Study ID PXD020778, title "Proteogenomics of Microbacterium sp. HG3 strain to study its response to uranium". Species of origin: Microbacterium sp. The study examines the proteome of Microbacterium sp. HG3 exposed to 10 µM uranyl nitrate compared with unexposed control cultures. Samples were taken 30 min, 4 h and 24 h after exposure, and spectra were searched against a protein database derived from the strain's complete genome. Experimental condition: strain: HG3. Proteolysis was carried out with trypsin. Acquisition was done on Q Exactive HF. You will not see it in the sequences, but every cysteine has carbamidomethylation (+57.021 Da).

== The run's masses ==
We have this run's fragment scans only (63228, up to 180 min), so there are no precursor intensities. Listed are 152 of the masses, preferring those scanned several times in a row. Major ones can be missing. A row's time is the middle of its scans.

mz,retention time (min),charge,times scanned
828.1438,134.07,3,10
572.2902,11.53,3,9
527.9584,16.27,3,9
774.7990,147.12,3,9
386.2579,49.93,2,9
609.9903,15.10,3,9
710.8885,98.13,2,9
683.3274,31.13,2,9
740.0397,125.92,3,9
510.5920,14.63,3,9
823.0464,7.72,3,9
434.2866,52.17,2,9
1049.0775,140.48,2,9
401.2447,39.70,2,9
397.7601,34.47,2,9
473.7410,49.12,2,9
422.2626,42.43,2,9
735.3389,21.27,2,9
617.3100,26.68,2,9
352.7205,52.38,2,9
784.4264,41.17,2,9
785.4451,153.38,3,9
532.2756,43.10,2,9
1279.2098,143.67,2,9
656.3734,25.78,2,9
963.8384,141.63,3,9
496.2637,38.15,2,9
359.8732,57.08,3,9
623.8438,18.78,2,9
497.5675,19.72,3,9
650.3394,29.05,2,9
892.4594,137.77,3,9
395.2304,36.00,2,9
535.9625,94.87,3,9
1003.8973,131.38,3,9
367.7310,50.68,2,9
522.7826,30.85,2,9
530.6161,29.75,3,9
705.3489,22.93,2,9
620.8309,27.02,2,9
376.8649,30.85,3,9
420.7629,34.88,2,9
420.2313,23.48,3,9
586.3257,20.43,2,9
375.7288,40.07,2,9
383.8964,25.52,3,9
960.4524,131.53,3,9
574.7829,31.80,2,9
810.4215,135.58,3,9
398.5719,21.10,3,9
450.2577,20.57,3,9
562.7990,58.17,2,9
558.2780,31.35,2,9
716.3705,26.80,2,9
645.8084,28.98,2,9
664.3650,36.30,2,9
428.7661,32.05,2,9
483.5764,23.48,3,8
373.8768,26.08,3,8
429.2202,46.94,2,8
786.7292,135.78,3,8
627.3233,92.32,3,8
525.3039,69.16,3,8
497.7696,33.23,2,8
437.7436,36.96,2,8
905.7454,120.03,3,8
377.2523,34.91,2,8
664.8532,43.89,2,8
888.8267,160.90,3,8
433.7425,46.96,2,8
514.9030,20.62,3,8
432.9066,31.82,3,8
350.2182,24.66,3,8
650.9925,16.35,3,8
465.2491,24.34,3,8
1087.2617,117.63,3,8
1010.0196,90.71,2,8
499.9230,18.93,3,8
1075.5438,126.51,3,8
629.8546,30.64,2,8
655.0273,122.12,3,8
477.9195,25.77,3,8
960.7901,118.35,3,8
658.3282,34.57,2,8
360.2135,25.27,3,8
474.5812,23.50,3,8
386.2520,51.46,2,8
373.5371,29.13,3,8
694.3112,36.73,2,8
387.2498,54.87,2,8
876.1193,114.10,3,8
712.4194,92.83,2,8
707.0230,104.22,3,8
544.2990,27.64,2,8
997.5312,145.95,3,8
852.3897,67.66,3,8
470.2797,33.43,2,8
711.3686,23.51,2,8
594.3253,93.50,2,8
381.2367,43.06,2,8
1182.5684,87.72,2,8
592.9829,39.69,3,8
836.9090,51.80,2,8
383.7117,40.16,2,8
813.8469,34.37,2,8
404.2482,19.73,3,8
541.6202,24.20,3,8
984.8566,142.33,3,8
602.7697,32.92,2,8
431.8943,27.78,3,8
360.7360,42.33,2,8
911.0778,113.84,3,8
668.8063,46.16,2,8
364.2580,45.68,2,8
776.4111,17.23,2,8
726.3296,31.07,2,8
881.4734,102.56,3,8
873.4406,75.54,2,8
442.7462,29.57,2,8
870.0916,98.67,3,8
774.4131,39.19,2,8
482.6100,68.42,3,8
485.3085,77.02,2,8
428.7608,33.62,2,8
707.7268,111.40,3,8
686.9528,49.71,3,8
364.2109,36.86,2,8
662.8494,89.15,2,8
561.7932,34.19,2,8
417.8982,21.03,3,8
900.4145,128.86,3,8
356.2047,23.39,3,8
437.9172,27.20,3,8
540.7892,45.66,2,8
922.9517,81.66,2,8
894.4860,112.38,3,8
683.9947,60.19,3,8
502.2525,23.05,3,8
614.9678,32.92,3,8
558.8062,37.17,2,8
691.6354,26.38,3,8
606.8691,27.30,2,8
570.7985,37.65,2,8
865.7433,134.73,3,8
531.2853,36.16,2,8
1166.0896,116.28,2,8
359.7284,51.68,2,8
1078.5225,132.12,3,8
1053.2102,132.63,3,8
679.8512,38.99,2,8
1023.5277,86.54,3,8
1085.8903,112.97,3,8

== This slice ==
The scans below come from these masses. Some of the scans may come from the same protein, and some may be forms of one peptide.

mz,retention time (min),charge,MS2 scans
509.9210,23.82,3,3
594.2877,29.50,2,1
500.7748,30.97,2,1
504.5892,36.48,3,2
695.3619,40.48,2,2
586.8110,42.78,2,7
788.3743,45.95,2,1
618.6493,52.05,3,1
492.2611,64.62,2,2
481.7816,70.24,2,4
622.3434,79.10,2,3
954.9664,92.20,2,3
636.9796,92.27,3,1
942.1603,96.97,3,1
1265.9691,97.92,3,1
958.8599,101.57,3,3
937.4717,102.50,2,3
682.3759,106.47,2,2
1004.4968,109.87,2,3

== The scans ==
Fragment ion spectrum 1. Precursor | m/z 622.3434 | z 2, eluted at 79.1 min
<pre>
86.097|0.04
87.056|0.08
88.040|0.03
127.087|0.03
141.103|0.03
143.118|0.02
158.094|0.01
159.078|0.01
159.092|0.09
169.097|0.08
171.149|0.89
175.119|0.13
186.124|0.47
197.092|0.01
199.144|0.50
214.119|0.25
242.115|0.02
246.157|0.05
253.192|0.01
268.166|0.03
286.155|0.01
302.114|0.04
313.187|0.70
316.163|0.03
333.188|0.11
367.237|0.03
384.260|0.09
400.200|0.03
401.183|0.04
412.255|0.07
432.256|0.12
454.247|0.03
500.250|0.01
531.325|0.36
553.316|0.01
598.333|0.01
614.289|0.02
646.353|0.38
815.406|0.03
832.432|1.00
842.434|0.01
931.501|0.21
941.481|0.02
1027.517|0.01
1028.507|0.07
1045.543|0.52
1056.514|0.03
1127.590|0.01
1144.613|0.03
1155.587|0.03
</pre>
Candidate: VVNVWDVVSAR
Conf.: 99%
Source protein: Isocitrate lyase/phosphoenolpyruvate mutase family protein (PWF71_09870, A0AAJ5SH37, Microbacterium maritypicum)
Fragment ions: 87.056 (N immonium) | 88.040 (D immonium) | 158.094 (y1-NH3) | 159.078 (internal SA) | 159.092 (W immonium) | 171.149 (a2) | 175.119 (y1) | 186.124 (internal VN-CO) | 199.144 (b2) | 214.119 (internal VN) | 246.157 (y2) | 286.155 (internal VW) | 302.114 (internal WD) | 313.187 (b3) | 316.163 (y3-NH3) | 333.188 (y3) | 384.260 (a4) | 400.200 (internal NVW) | 401.183 (internal VWD) | 412.255 (b4) | 432.256 (y4) | 500.250 (internal VWDV) | 531.325 (y5) | 598.333 (b5) | 646.353 (y6) | 815.406 (y7-NH3) | 832.432 (y7) | 931.501 (y8) | 1028.507 (y9-NH3) | 1045.543 (y9) | 1127.590 (y10-NH3) | 1144.613 (y10)

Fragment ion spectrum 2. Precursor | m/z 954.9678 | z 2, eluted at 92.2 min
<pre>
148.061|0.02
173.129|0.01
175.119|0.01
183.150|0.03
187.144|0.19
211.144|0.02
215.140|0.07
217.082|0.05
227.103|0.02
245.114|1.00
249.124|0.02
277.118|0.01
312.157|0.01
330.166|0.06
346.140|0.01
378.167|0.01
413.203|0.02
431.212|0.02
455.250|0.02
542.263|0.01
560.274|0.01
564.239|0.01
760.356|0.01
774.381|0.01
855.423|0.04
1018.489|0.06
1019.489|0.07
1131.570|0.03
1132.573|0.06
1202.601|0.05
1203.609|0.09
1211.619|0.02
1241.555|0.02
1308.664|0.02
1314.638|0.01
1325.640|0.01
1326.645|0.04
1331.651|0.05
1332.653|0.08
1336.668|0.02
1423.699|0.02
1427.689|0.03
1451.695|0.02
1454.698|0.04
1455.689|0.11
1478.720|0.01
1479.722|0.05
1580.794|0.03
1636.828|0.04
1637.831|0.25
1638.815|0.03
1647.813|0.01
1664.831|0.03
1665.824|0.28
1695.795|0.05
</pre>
Candidate: TLDTFEALYRDEPLPE
Conf.: 99%
Source protein: D-inositol 3-phosphate glycosyltransferase (F6W70_00955, A0AAD3X2S0, Microbacterium maritypicum)
Fragment ions: 148.061 (y1) | 183.150 (internal PL-CO) | 187.144 (a2) | 211.144 (internal PL) | 215.140 (b2) | 217.082 (internal DT) | 227.103 (y2-H2O) | 245.114 (y2) | 249.124 (internal TF) | 277.118 (internal FE) | 312.157 (b3-H2O) | 330.166 (b3) | 378.167 (internal TFE) | 413.203 (b4-H2O) | 431.212 (b4) | 455.250 (y4) | 560.274 (b5-H2O) | 564.239 (internal YRDE) | 760.356 (b7-H2O) | 855.423 (y7) | 1018.489 (y8) | 1019.489 (y8 M+1) | 1131.570 (y9) | 1202.601 (y10) | 1314.638 (y11-NH3) | 1325.640 (b11) | 1331.651 (y11) | 1454.698 (b12) | 1478.720 (y12) | 1636.828 (a14) | 1647.813 (b14-NH3) | 1664.831 (b14)

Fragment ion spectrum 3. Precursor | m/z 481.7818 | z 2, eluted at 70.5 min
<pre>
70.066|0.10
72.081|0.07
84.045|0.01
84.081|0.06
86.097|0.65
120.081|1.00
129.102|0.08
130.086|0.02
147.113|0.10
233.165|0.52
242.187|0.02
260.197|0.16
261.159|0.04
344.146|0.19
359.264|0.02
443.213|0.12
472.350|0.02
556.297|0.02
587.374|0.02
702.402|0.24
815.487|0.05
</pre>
Candidate: FIDDLVLK
Conf.: 99%
Source protein: D-inositol 3-phosphate glycosyltransferase (F6W70_00955, A0AAD3X2S0, Microbacterium maritypicum)
Fragment ions: 72.081 (V immonium) | 84.081 (K-NH3 immonium) | 86.097 (L/I immonium) | 120.081 (F immonium) | 129.102 (y1-H2O) | 130.086 (y1-NH3) | 147.113 (y1) | 233.165 (a2) | 242.187 (y2-H2O) | 260.197 (y2) | 261.159 (b2) | 344.146 (internal IDD) | 359.264 (y3) | 443.213 (internal DDLV) | 472.350 (y4) | 587.374 (y5) | 702.402 (y6) | 815.487 (y7)

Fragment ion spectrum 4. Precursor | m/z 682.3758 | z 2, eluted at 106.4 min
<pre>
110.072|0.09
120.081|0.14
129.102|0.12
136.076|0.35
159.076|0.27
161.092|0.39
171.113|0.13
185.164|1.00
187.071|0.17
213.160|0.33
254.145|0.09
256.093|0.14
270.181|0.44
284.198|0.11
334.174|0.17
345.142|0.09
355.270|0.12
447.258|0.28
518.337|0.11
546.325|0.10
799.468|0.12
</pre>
Candidate: VIGLYLGTLGTDAA
Conf.: 90%
Source protein: ABC transporter ATP-binding protein (F6W70_14180, A0AAD3X1I4, Microbacterium maritypicum)
Fragment ions: 136.076 (Y immonium) | 159.076 (internal GT) | 161.092 (y2) | 171.113 (internal IG) | 185.164 (a2) | 187.071 (internal DA) | 213.160 (b2) | 270.181 (b3) | 284.198 (internal IGL) | 334.174 (internal GLY) | 345.142 (internal GTDA) | 447.258 (internal IGLY) | 518.337 (a5) | 546.325 (b5) | 799.468 (b8-H2O)

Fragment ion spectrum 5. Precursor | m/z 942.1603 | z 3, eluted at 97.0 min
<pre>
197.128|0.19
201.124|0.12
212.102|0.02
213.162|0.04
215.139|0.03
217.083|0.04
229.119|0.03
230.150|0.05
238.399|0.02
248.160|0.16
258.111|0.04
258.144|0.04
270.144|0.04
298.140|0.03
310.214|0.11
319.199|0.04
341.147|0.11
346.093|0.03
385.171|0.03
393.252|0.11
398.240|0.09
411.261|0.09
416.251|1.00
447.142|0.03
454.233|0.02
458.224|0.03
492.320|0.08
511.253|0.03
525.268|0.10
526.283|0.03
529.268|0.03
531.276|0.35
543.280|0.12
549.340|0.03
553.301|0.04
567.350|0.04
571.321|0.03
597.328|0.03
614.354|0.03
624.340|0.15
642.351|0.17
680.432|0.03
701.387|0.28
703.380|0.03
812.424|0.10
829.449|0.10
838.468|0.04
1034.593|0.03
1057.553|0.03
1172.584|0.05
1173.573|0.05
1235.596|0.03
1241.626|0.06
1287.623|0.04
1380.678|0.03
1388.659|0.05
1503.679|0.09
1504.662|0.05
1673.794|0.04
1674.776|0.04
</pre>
Candidate: LAEGTAVPVITVGIDTDDDIQGIDPATK
Conf.: 90%
Fragment ions: 197.128 (internal VP) | 201.124 (internal TV) | 213.162 (internal VI) | 215.139 (internal IT) | 217.083 (internal DT) | 229.119 (internal ID) | 230.150 (y2-H2O) | 248.160 (y2) | 258.111 (internal AEG) | 258.144 (internal TVG) | 270.144 (internal PAT) | 310.214 (internal PVI) | 319.199 (y3) | 385.171 (internal DPAT) | 398.240 (y4-H2O) | 411.261 (internal PVIT) | 416.251 (y4) | 454.233 (b5-H2O) | 525.268 (b6-H2O) | 531.276 (y5) | 543.280 (b6) | 567.350 (internal PVITVG) | 614.354 (a7) | 624.340 (b7-H2O) | 642.351 (b7) | 701.387 (y7) | 812.424 (y8-NH3) | 829.449 (y8) | 838.468 (b9) | 1034.593 (b11-H2O) | 1057.553 (y10) | 1172.584 (y11) | 1287.623 (y12) | 1388.659 (y13) | 1503.679 (y14) | 1673.794 (y16)

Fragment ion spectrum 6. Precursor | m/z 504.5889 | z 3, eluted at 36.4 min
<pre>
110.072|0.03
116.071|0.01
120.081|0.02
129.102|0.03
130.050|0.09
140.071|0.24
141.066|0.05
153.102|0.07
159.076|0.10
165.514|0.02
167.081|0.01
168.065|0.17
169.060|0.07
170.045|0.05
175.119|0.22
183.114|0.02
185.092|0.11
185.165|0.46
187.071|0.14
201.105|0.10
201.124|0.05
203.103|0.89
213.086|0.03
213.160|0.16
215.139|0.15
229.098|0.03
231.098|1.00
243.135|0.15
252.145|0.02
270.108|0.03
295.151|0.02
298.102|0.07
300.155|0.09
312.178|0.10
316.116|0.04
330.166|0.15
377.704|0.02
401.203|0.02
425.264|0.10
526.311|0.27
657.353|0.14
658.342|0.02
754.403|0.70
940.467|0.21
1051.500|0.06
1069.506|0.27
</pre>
Candidate: TEVIEGEPMTLHR
Conf.: 99%
Source protein: D-inositol 3-phosphate glycosyltransferase (F6W70_00955, A0AAD3X2S0, Microbacterium maritypicum)
Fragment ions: 110.072 (H immonium) | 159.076 (internal EG-CO) | 169.060 (internal EG-H2O) | 175.119 (y1) | 185.165 (internal VI-CO) | 187.071 (internal EG) | 203.103 (a2) | 213.086 (b2-H2O) | 213.160 (internal VI) | 215.139 (internal TL) | 231.098 (b2) | 243.135 (internal IE) | 295.151 (y2-NH3) | 298.102 (internal EGE-H2O) | 300.155 (internal IEG) | 312.178 (y2) | 316.116 (internal EGE) | 330.166 (b3) | 377.704 (y6++) | 425.264 (y3) | 526.311 (y4) | 657.353 (y5) | 754.403 (y6) | 940.467 (y8) | 1051.500 (y9-H2O) | 1069.506 (y9)

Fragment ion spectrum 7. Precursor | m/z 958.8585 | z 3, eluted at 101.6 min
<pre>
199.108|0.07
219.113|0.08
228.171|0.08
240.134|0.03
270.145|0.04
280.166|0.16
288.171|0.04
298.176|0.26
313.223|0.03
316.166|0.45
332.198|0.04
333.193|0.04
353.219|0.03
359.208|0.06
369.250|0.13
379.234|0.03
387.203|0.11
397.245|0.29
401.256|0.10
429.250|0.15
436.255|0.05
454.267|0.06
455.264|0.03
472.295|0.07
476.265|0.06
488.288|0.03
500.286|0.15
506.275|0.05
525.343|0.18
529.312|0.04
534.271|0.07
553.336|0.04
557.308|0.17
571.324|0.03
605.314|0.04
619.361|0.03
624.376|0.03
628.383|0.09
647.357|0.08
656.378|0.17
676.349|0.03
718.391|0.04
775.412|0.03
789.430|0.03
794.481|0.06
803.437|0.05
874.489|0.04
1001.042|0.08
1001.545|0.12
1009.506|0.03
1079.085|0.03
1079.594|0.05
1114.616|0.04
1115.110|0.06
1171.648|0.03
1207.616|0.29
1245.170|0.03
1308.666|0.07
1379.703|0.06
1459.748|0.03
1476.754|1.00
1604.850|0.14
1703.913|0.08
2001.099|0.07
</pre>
Candidate: FAPAFLAGVPTVVKPATPTGYLAEAMVR
Conf.: 99%
Fragment ions: 199.108 (internal PT) | 219.113 (b2) | 228.171 (internal VK) | 240.134 (internal APA) | 270.145 (internal PAT) | 280.166 (internal VPT-H2O) | 288.171 (a3) | 298.176 (internal VPT) | 316.166 (b3) | 332.198 (internal AFL) | 359.208 (a4) | 387.203 (b4) | 397.245 (internal VPTV) | 429.250 (internal PAFL) | 476.265 (y4) | 500.286 (internal PAFLA) | 506.275 (a5) | 525.343 (internal PTVVK) | 534.271 (b5) | 557.308 (internal PAFLAG) | 605.314 (y5) | 619.361 (a6) | 647.357 (b6) | 676.349 (y6) | 718.391 (b7) | 775.412 (b8) | 789.430 (y7) | 874.489 (b9) | 1001.042 (y19++) | 1001.545 (y19++ M+1) | 1009.506 (y9) | 1079.085 (y21++) | 1079.594 (y21++ M+1) | 1114.616 (y22++) | 1115.110 (y22++ M+1) | 1171.648 (b12) | 1207.616 (y11) | 1308.666 (y12) | 1379.703 (y13) | 1459.748 (y14-NH3) | 1476.754 (y14) | 1604.850 (y15) | 1703.913 (y16) | 2001.099 (y19)

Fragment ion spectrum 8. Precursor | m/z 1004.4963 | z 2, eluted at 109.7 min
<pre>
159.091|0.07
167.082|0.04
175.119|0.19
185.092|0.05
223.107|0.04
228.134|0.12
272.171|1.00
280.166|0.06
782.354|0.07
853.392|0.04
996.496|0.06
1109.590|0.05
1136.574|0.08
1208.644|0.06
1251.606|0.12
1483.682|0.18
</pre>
Candidate: LNPSITMDGLLATMYDPR
Conf.: 90%
Source protein: Chromosome partitioning ATPase (MLI01_30810, A0A4Y4B9E9, Microbacterium maritypicum)
Fragment ions: 167.082 (internal PS-H2O) | 175.119 (y1) | 185.092 (internal PS) | 228.134 (b2) | 272.171 (y2) | 782.354 (y6) | 853.392 (y7) | 1136.574 (y10) | 1208.644 (b12-H2O) | 1251.606 (y11) | 1483.682 (y13)

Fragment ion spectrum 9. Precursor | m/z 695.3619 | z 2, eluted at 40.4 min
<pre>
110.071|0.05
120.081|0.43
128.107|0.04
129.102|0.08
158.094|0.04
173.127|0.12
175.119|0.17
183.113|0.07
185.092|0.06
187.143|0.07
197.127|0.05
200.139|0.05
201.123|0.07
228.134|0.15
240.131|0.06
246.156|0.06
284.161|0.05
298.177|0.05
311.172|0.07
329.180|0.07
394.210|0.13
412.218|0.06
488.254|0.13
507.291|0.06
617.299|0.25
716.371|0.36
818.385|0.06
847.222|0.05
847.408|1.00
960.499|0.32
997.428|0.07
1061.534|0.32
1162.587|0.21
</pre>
Candidate: AGVTTIMVEQNAR
Conf.: 99%
Source protein: ABC transporter ATP-binding protein (F6W70_14180, A0AAD3X1I4, Microbacterium maritypicum)
Fragment ions: 158.094 (y1-NH3) | 173.127 (internal VT-CO) | 175.119 (y1) | 183.113 (internal VT-H2O) | 200.139 (a3) | 201.123 (internal VT) | 228.134 (b3) | 246.156 (y2) | 311.172 (b4-H2O) | 329.180 (b4) | 412.218 (b5-H2O) | 488.254 (y4) | 617.299 (y5) | 716.371 (y6) | 847.408 (y7) | 960.499 (y8) | 1061.534 (y9) | 1162.587 (y10)

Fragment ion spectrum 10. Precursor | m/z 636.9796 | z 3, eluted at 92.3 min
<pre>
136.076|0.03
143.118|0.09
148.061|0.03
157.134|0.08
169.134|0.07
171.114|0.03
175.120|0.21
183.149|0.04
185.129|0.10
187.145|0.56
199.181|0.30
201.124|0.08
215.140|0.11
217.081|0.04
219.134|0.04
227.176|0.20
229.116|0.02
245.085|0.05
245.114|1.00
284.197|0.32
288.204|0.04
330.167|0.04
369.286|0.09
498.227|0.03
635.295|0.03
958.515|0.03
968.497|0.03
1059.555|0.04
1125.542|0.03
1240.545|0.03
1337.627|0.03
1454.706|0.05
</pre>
The same neutral mass as scan 2, in a different charge state and at about the same time. The peaks in common include that scan's b2, b3, y1 and y2.
Candidate: TLDTFEALYRDEPLPE
Conf.: 90%
Source protein: D-inositol 3-phosphate glycosyltransferase (F6W70_00955, A0AAD3X2S0, Microbacterium maritypicum)
Fragment ions: 136.076 (Y immonium) | 148.061 (y1) | 157.134 (internal AL-CO) | 185.129 (internal AL) | 187.145 (a2) | 215.140 (b2) | 217.081 (internal DT) | 245.114 (y2) | 330.167 (b3)

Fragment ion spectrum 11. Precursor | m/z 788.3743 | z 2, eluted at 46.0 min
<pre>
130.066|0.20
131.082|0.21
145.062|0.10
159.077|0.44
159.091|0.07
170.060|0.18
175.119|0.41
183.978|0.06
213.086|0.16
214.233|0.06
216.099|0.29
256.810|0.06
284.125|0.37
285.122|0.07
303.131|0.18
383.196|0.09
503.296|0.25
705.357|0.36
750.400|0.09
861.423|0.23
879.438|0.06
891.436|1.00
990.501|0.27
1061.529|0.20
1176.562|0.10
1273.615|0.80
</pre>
Candidate: SAGSPDAVWSDQVTR
Conf.: 99%
Fragment ions: 131.082 (a2) | 145.062 (internal GS) | 159.077 (b2) | 159.091 (W immonium) | 175.119 (y1) | 213.086 (internal PD) | 216.099 (b3) | 284.125 (internal PDA) | 285.122 (b4-H2O) | 303.131 (b4) | 383.196 (internal PDAV) | 503.296 (y4) | 705.357 (y6) | 891.436 (y7) | 990.501 (y8) | 1176.562 (y10) | 1273.615 (y11)

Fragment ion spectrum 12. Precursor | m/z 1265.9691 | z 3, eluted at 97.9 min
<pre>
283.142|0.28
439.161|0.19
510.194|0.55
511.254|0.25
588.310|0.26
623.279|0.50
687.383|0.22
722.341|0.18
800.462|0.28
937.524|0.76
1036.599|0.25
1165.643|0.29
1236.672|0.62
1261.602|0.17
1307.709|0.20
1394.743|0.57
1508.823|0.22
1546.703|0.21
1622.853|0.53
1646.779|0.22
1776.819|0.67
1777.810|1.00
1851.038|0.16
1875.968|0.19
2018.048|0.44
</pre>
Candidate: DAHDAIVHSSVEGLDVMPANIDLSAAEVHLVNEVAR with an M+2 precursor
Conf.: 90%
Source protein: Chromosome partitioning ATPase (MLI01_30810, A0A4Y4B9E9, Microbacterium maritypicum)
Fragment ions: 283.142 (internal PAN) | 439.161 (b4) | 510.194 (b5) | 511.254 (internal PANID) | 588.310 (y5) | 623.279 (b6) | 687.383 (y6) | 722.341 (b7) | 800.462 (y7) | 937.524 (y8) | 1036.599 (y9) | 1165.643 (y10) | 1236.672 (y11) | 1261.602 (b12) | 1307.709 (y12) | 1394.743 (y13) | 1546.703 (b15) | 1622.853 (y15) | 1776.819 (b17) | 1777.810 (b17 M+1) | 2018.048 (y19)

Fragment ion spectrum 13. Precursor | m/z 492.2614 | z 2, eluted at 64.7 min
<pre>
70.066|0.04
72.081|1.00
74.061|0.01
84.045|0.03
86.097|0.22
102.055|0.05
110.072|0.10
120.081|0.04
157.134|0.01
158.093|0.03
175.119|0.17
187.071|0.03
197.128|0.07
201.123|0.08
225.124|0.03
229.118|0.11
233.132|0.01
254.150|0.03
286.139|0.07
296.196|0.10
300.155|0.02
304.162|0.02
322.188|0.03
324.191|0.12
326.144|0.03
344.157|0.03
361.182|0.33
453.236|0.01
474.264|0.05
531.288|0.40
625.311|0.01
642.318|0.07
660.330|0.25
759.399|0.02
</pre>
Candidate: (pyro)-QLVEGIGER
Conf.: 99%
Source protein: Isocitrate lyase/phosphoenolpyruvate mutase family protein (PWF71_09870, A0AAJ5SH37, Microbacterium maritypicum)
Fragment ions: 72.081 (V immonium) | 84.045 (a1) | 86.097 (L/I immonium) | 102.055 (E immonium) | 158.093 (y1-NH3) | 175.119 (y1) | 187.071 (internal EG) | 197.128 (a2) | 201.123 (internal VE-CO) | 225.124 (b2) | 229.118 (internal VE) | 286.139 (internal VEG) | 296.196 (a3) | 300.155 (internal EGI) | 304.162 (y2) | 324.191 (b3) | 344.157 (y3-NH3) | 361.182 (y3) | 453.236 (b4) | 474.264 (y4) | 531.288 (y5) | 642.318 (y6-H2O) | 660.330 (y6) | 759.399 (y7)

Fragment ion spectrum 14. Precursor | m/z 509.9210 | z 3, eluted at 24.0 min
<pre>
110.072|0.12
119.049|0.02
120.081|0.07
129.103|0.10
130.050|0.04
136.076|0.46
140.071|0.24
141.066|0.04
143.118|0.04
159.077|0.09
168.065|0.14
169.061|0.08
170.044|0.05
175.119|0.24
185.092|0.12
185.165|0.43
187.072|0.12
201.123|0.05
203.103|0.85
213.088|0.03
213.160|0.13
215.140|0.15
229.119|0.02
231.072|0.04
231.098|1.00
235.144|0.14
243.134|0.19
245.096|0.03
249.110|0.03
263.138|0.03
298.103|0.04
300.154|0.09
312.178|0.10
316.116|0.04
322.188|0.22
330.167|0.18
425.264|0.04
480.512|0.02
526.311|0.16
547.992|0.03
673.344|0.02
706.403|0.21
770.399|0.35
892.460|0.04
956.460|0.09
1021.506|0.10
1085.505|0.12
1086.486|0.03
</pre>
Compared with scan 6, this peptide measures about 16.00 Da heavier. Recurring here: that scan's b2, b3, y1, y2, y3 and y4. Moved by the same mass: that scan's y5 to 673.344, y6 to 770.399, y8 to 956.460, y9 to 1085.505.
Candidate: TEVIEGEPM(ox)TLHR
Conf.: 99%
Source protein: D-inositol 3-phosphate glycosyltransferase (F6W70_00955, A0AAD3X2S0, Microbacterium maritypicum)
Fragment ions: 110.072 (H immonium) | 159.077 (internal EG-CO) | 169.061 (internal EG-H2O) | 175.119 (y1) | 185.165 (internal VI-CO) | 187.072 (internal EG) | 201.123 (internal EV-CO) | 203.103 (a2) | 213.088 (b2-H2O) | 213.160 (internal VI) | 215.140 (internal TL) | 229.119 (internal EV) | 231.098 (b2) | 243.134 (internal IE) | 245.096 (internal PM(ox)) | 298.103 (internal EGE-H2O) | 300.154 (internal IEG) | 312.178 (y2) | 316.116 (internal EGE) | 330.167 (b3) | 425.264 (y3) | 526.311 (y4) | 673.344 (y5) | 706.403 (y6-CH4SO) | 770.399 (y6) | 892.460 (y8-CH4SO) | 956.460 (y8) | 1021.506 (y9-CH4SO) | 1085.505 (y9)

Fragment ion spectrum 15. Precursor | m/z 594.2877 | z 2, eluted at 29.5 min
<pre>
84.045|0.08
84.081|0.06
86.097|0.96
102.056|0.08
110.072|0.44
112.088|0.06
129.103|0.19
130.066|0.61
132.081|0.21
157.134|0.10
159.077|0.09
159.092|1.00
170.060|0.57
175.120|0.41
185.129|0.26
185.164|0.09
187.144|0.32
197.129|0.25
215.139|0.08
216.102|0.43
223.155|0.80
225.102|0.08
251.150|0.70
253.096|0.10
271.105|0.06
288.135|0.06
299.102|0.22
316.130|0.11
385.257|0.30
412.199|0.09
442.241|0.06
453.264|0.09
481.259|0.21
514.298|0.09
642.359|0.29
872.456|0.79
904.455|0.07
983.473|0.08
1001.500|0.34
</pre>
Candidate: WETEQEPIR
Conf.: 99%
Fragment ions: 84.045 (E-H2O immonium) | 86.097 (L/I immonium) | 102.056 (E immonium) | 112.088 (R-NH3 immonium) | 159.092 (W immonium) | 175.120 (y1) | 288.135 (a2) | 316.130 (b2) | 385.257 (y3) | 514.298 (y4) | 642.359 (y5) | 872.456 (y7) | 983.473 (y8-H2O) | 1001.500 (y8)

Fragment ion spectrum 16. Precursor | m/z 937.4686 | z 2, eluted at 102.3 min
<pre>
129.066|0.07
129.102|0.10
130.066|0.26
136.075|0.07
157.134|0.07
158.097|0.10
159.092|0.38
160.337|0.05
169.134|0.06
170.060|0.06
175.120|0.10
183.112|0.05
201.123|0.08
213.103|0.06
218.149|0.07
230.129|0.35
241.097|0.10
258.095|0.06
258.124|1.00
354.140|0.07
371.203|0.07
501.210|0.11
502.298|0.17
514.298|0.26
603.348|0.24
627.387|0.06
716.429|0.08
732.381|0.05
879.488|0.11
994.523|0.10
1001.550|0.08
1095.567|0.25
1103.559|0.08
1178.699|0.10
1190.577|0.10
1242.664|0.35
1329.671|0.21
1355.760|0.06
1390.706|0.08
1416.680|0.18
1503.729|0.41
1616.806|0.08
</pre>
Candidate: WAISSSFTDYITGNIAK
Conf.: 99%
Fragment ions: 129.102 (y1-H2O) | 136.075 (Y immonium) | 159.092 (W immonium) | 201.123 (y2-NH3) | 218.149 (y2) | 230.129 (a2) | 258.124 (b2) | 371.203 (b3) | 502.298 (y5) | 603.348 (y6) | 716.429 (y7) | 879.488 (y8) | 994.523 (y9) | 1095.567 (y10) | 1329.671 (y12) | 1416.680 (y13) | 1503.729 (y14) | 1616.806 (y15)

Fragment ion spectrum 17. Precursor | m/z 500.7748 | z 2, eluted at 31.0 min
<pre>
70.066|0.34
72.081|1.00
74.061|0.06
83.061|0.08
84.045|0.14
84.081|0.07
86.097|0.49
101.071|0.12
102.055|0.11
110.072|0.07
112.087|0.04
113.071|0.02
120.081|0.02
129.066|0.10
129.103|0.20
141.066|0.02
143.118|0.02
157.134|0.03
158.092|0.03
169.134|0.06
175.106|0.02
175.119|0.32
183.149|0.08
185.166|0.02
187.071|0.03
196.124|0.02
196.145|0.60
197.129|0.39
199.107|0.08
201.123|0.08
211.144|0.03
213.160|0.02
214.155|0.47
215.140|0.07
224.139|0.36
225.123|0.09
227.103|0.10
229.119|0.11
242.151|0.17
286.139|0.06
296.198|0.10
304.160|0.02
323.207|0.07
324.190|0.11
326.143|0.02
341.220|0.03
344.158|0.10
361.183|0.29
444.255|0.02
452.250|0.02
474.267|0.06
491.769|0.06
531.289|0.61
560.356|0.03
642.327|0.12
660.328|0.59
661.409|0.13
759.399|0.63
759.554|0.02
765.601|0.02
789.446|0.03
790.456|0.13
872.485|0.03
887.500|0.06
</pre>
Relative to scan 13, this peptide measures about 17.03 Da heavier. Recurring here: scan 13's y1, y2, y3, y4, y5, y6 and y7. Moved by the same mass: that scan's b2 to 242.151, b3 to 341.220.
Candidate: QLVEGIGER
Conf.: 99%
Source protein: Isocitrate lyase/phosphoenolpyruvate mutase family protein (PWF71_09870, A0AAJ5SH37, Microbacterium maritypicum)
Fragment ions: 72.081 (V immonium) | 84.045 (E-H2O immonium) | 86.097 (L/I immonium) | 101.071 (a1) | 102.055 (E immonium) | 112.087 (R-NH3 immonium) | 158.092 (y1-NH3) | 175.119 (y1) | 185.166 (internal LV-CO) | 187.071 (internal EG) | 201.123 (internal VE-CO) | 213.160 (internal LV) | 214.155 (a2) | 224.139 (b2-H2O) | 225.123 (b2-NH3) | 229.119 (internal VE) | 242.151 (b2) | 286.139 (internal VEG) | 304.160 (y2) | 323.207 (b3-H2O) | 324.190 (b3-NH3) | 341.220 (b3) | 344.158 (y3-NH3) | 361.183 (y3) | 452.250 (b4-H2O) | 474.267 (y4) | 491.769 (precursor-H2O++) | 531.289 (y5) | 642.327 (y6-H2O) | 660.328 (y6) | 759.399 (y7) | 872.485 (y8)

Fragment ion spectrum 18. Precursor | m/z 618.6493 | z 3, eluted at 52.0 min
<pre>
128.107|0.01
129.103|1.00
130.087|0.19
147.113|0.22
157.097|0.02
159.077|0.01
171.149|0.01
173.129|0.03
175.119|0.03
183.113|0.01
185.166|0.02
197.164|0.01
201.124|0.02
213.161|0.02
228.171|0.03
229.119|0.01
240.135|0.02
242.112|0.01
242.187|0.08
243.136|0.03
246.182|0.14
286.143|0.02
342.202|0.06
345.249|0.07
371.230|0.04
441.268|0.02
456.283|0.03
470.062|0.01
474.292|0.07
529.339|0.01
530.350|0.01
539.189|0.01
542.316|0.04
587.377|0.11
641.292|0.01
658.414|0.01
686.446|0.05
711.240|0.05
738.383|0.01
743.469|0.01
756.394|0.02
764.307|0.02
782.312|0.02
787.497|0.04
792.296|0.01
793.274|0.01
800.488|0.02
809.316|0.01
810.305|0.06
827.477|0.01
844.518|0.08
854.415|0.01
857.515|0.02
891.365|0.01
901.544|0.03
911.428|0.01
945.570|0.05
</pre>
Candidate: no peptide assigned

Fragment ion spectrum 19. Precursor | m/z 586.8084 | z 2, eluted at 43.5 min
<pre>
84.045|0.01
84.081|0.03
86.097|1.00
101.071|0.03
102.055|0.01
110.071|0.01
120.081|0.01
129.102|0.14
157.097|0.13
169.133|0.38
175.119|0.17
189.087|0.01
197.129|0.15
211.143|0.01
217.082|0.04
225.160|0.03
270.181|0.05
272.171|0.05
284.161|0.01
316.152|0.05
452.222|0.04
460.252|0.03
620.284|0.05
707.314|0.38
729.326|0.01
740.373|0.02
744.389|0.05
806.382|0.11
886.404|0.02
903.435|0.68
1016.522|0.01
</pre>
Candidate: GVIPVSCGIDR
Conf.: 99%
Source protein: D-inositol 3-phosphate glycosyltransferase (F6W70_00955, A0AAD3X2S0, Microbacterium maritypicum)
Fragment ions: 86.097 (L/I immonium) | 129.102 (a2) | 157.097 (b2) | 169.133 (internal PV-CO) | 175.119 (y1) | 197.129 (internal PV) | 211.143 (internal IP) | 270.181 (b3) | 284.161 (internal PVS) | 452.222 (y8++) | 460.252 (y4) | 620.284 (y5) | 707.314 (y6) | 806.382 (y7) | 886.404 (y8-NH3) | 903.435 (y8) | 1016.522 (y9)

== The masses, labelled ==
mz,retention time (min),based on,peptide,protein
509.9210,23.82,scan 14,TEVIEGEPM(ox)TLHR,D-inositol 3-phosphate glycosyltransferase (A0AAD3X2S0)
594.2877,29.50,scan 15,WETEQEPIR,-
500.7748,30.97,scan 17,QLVEGIGER,Isocitrate lyase/phosphoenolpyruvate mutase family protein (A0AAJ5SH37)
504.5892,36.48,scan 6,TEVIEGEPMTLHR,D-inositol 3-phosphate glycosyltransferase (A0AAD3X2S0)
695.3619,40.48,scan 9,AGVTTIMVEQNAR,ABC transporter ATP-binding protein (A0AAD3X1I4)
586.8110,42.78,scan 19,GVIPVSCGIDR,D-inositol 3-phosphate glycosyltransferase (A0AAD3X2S0)
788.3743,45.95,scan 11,SAGSPDAVWSDQVTR,-
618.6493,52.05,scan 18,unknown,-
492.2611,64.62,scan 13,(pyro)-QLVEGIGER,Isocitrate lyase/phosphoenolpyruvate mutase family protein (A0AAJ5SH37)
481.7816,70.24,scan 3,FIDDLVLK,D-inositol 3-phosphate glycosyltransferase (A0AAD3X2S0)
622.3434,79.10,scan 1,VVNVWDVVSAR,Isocitrate lyase/phosphoenolpyruvate mutase family protein (A0AAJ5SH37)
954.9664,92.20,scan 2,TLDTFEALYRDEPLPE,D-inositol 3-phosphate glycosyltransferase (A0AAD3X2S0)
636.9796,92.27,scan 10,TLDTFEALYRDEPLPE,D-inositol 3-phosphate glycosyltransferase (A0AAD3X2S0)
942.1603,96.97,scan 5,LAEGTAVPVITVGIDTDDDIQGIDPATK,-
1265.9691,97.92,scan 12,DAHDAIVHSSVEGLDVMPANIDLSAAEVHLVNEVAR with an M+2 precursor,Chromosome partitioning ATPase (A0A4Y4B9E9)
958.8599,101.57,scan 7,FAPAFLAGVPTVVKPATPTGYLAEAMVR,-
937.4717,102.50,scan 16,WAISSSFTDYITGNIAK,-
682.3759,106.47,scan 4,VIGLYLGTLGTDAA,ABC transporter ATP-binding protein (A0AAD3X1I4)
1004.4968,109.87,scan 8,LNPSITMDGLLATMYDPR,Chromosome partitioning ATPase (A0A4Y4B9E9)

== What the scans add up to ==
- Scans 1, 13 and 17: 2 peptides of Isocitrate lyase/phosphoenolpyruvate mutase family protein (PWF71_09870, A0AAJ5SH37, Microbacterium maritypicum). These scans cover residues 22-32 and 189-197 of its 256 residues.
- Scans 2, 3, 6, 10, 14 and 19: 4 peptides of D-inositol 3-phosphate glycosyltransferase (F6W70_00955, A0AAD3X2S0, Microbacterium maritypicum). These scans cover residues 75-87, 166-173, 208-218 and 395-410 of its 410 residues.
- Scans 4 and 9: 2 peptides of ABC transporter ATP-binding protein (F6W70_14180, A0AAD3X1I4, Microbacterium maritypicum). These scans cover residues 200-212 and 244-257 of its 257 residues.
- Scans 8 and 12: 2 peptides of Chromosome partitioning ATPase (MLI01_30810, A0A4Y4B9E9, Microbacterium maritypicum). These scans cover residues 109-144 and 212-229 of its 296 residues.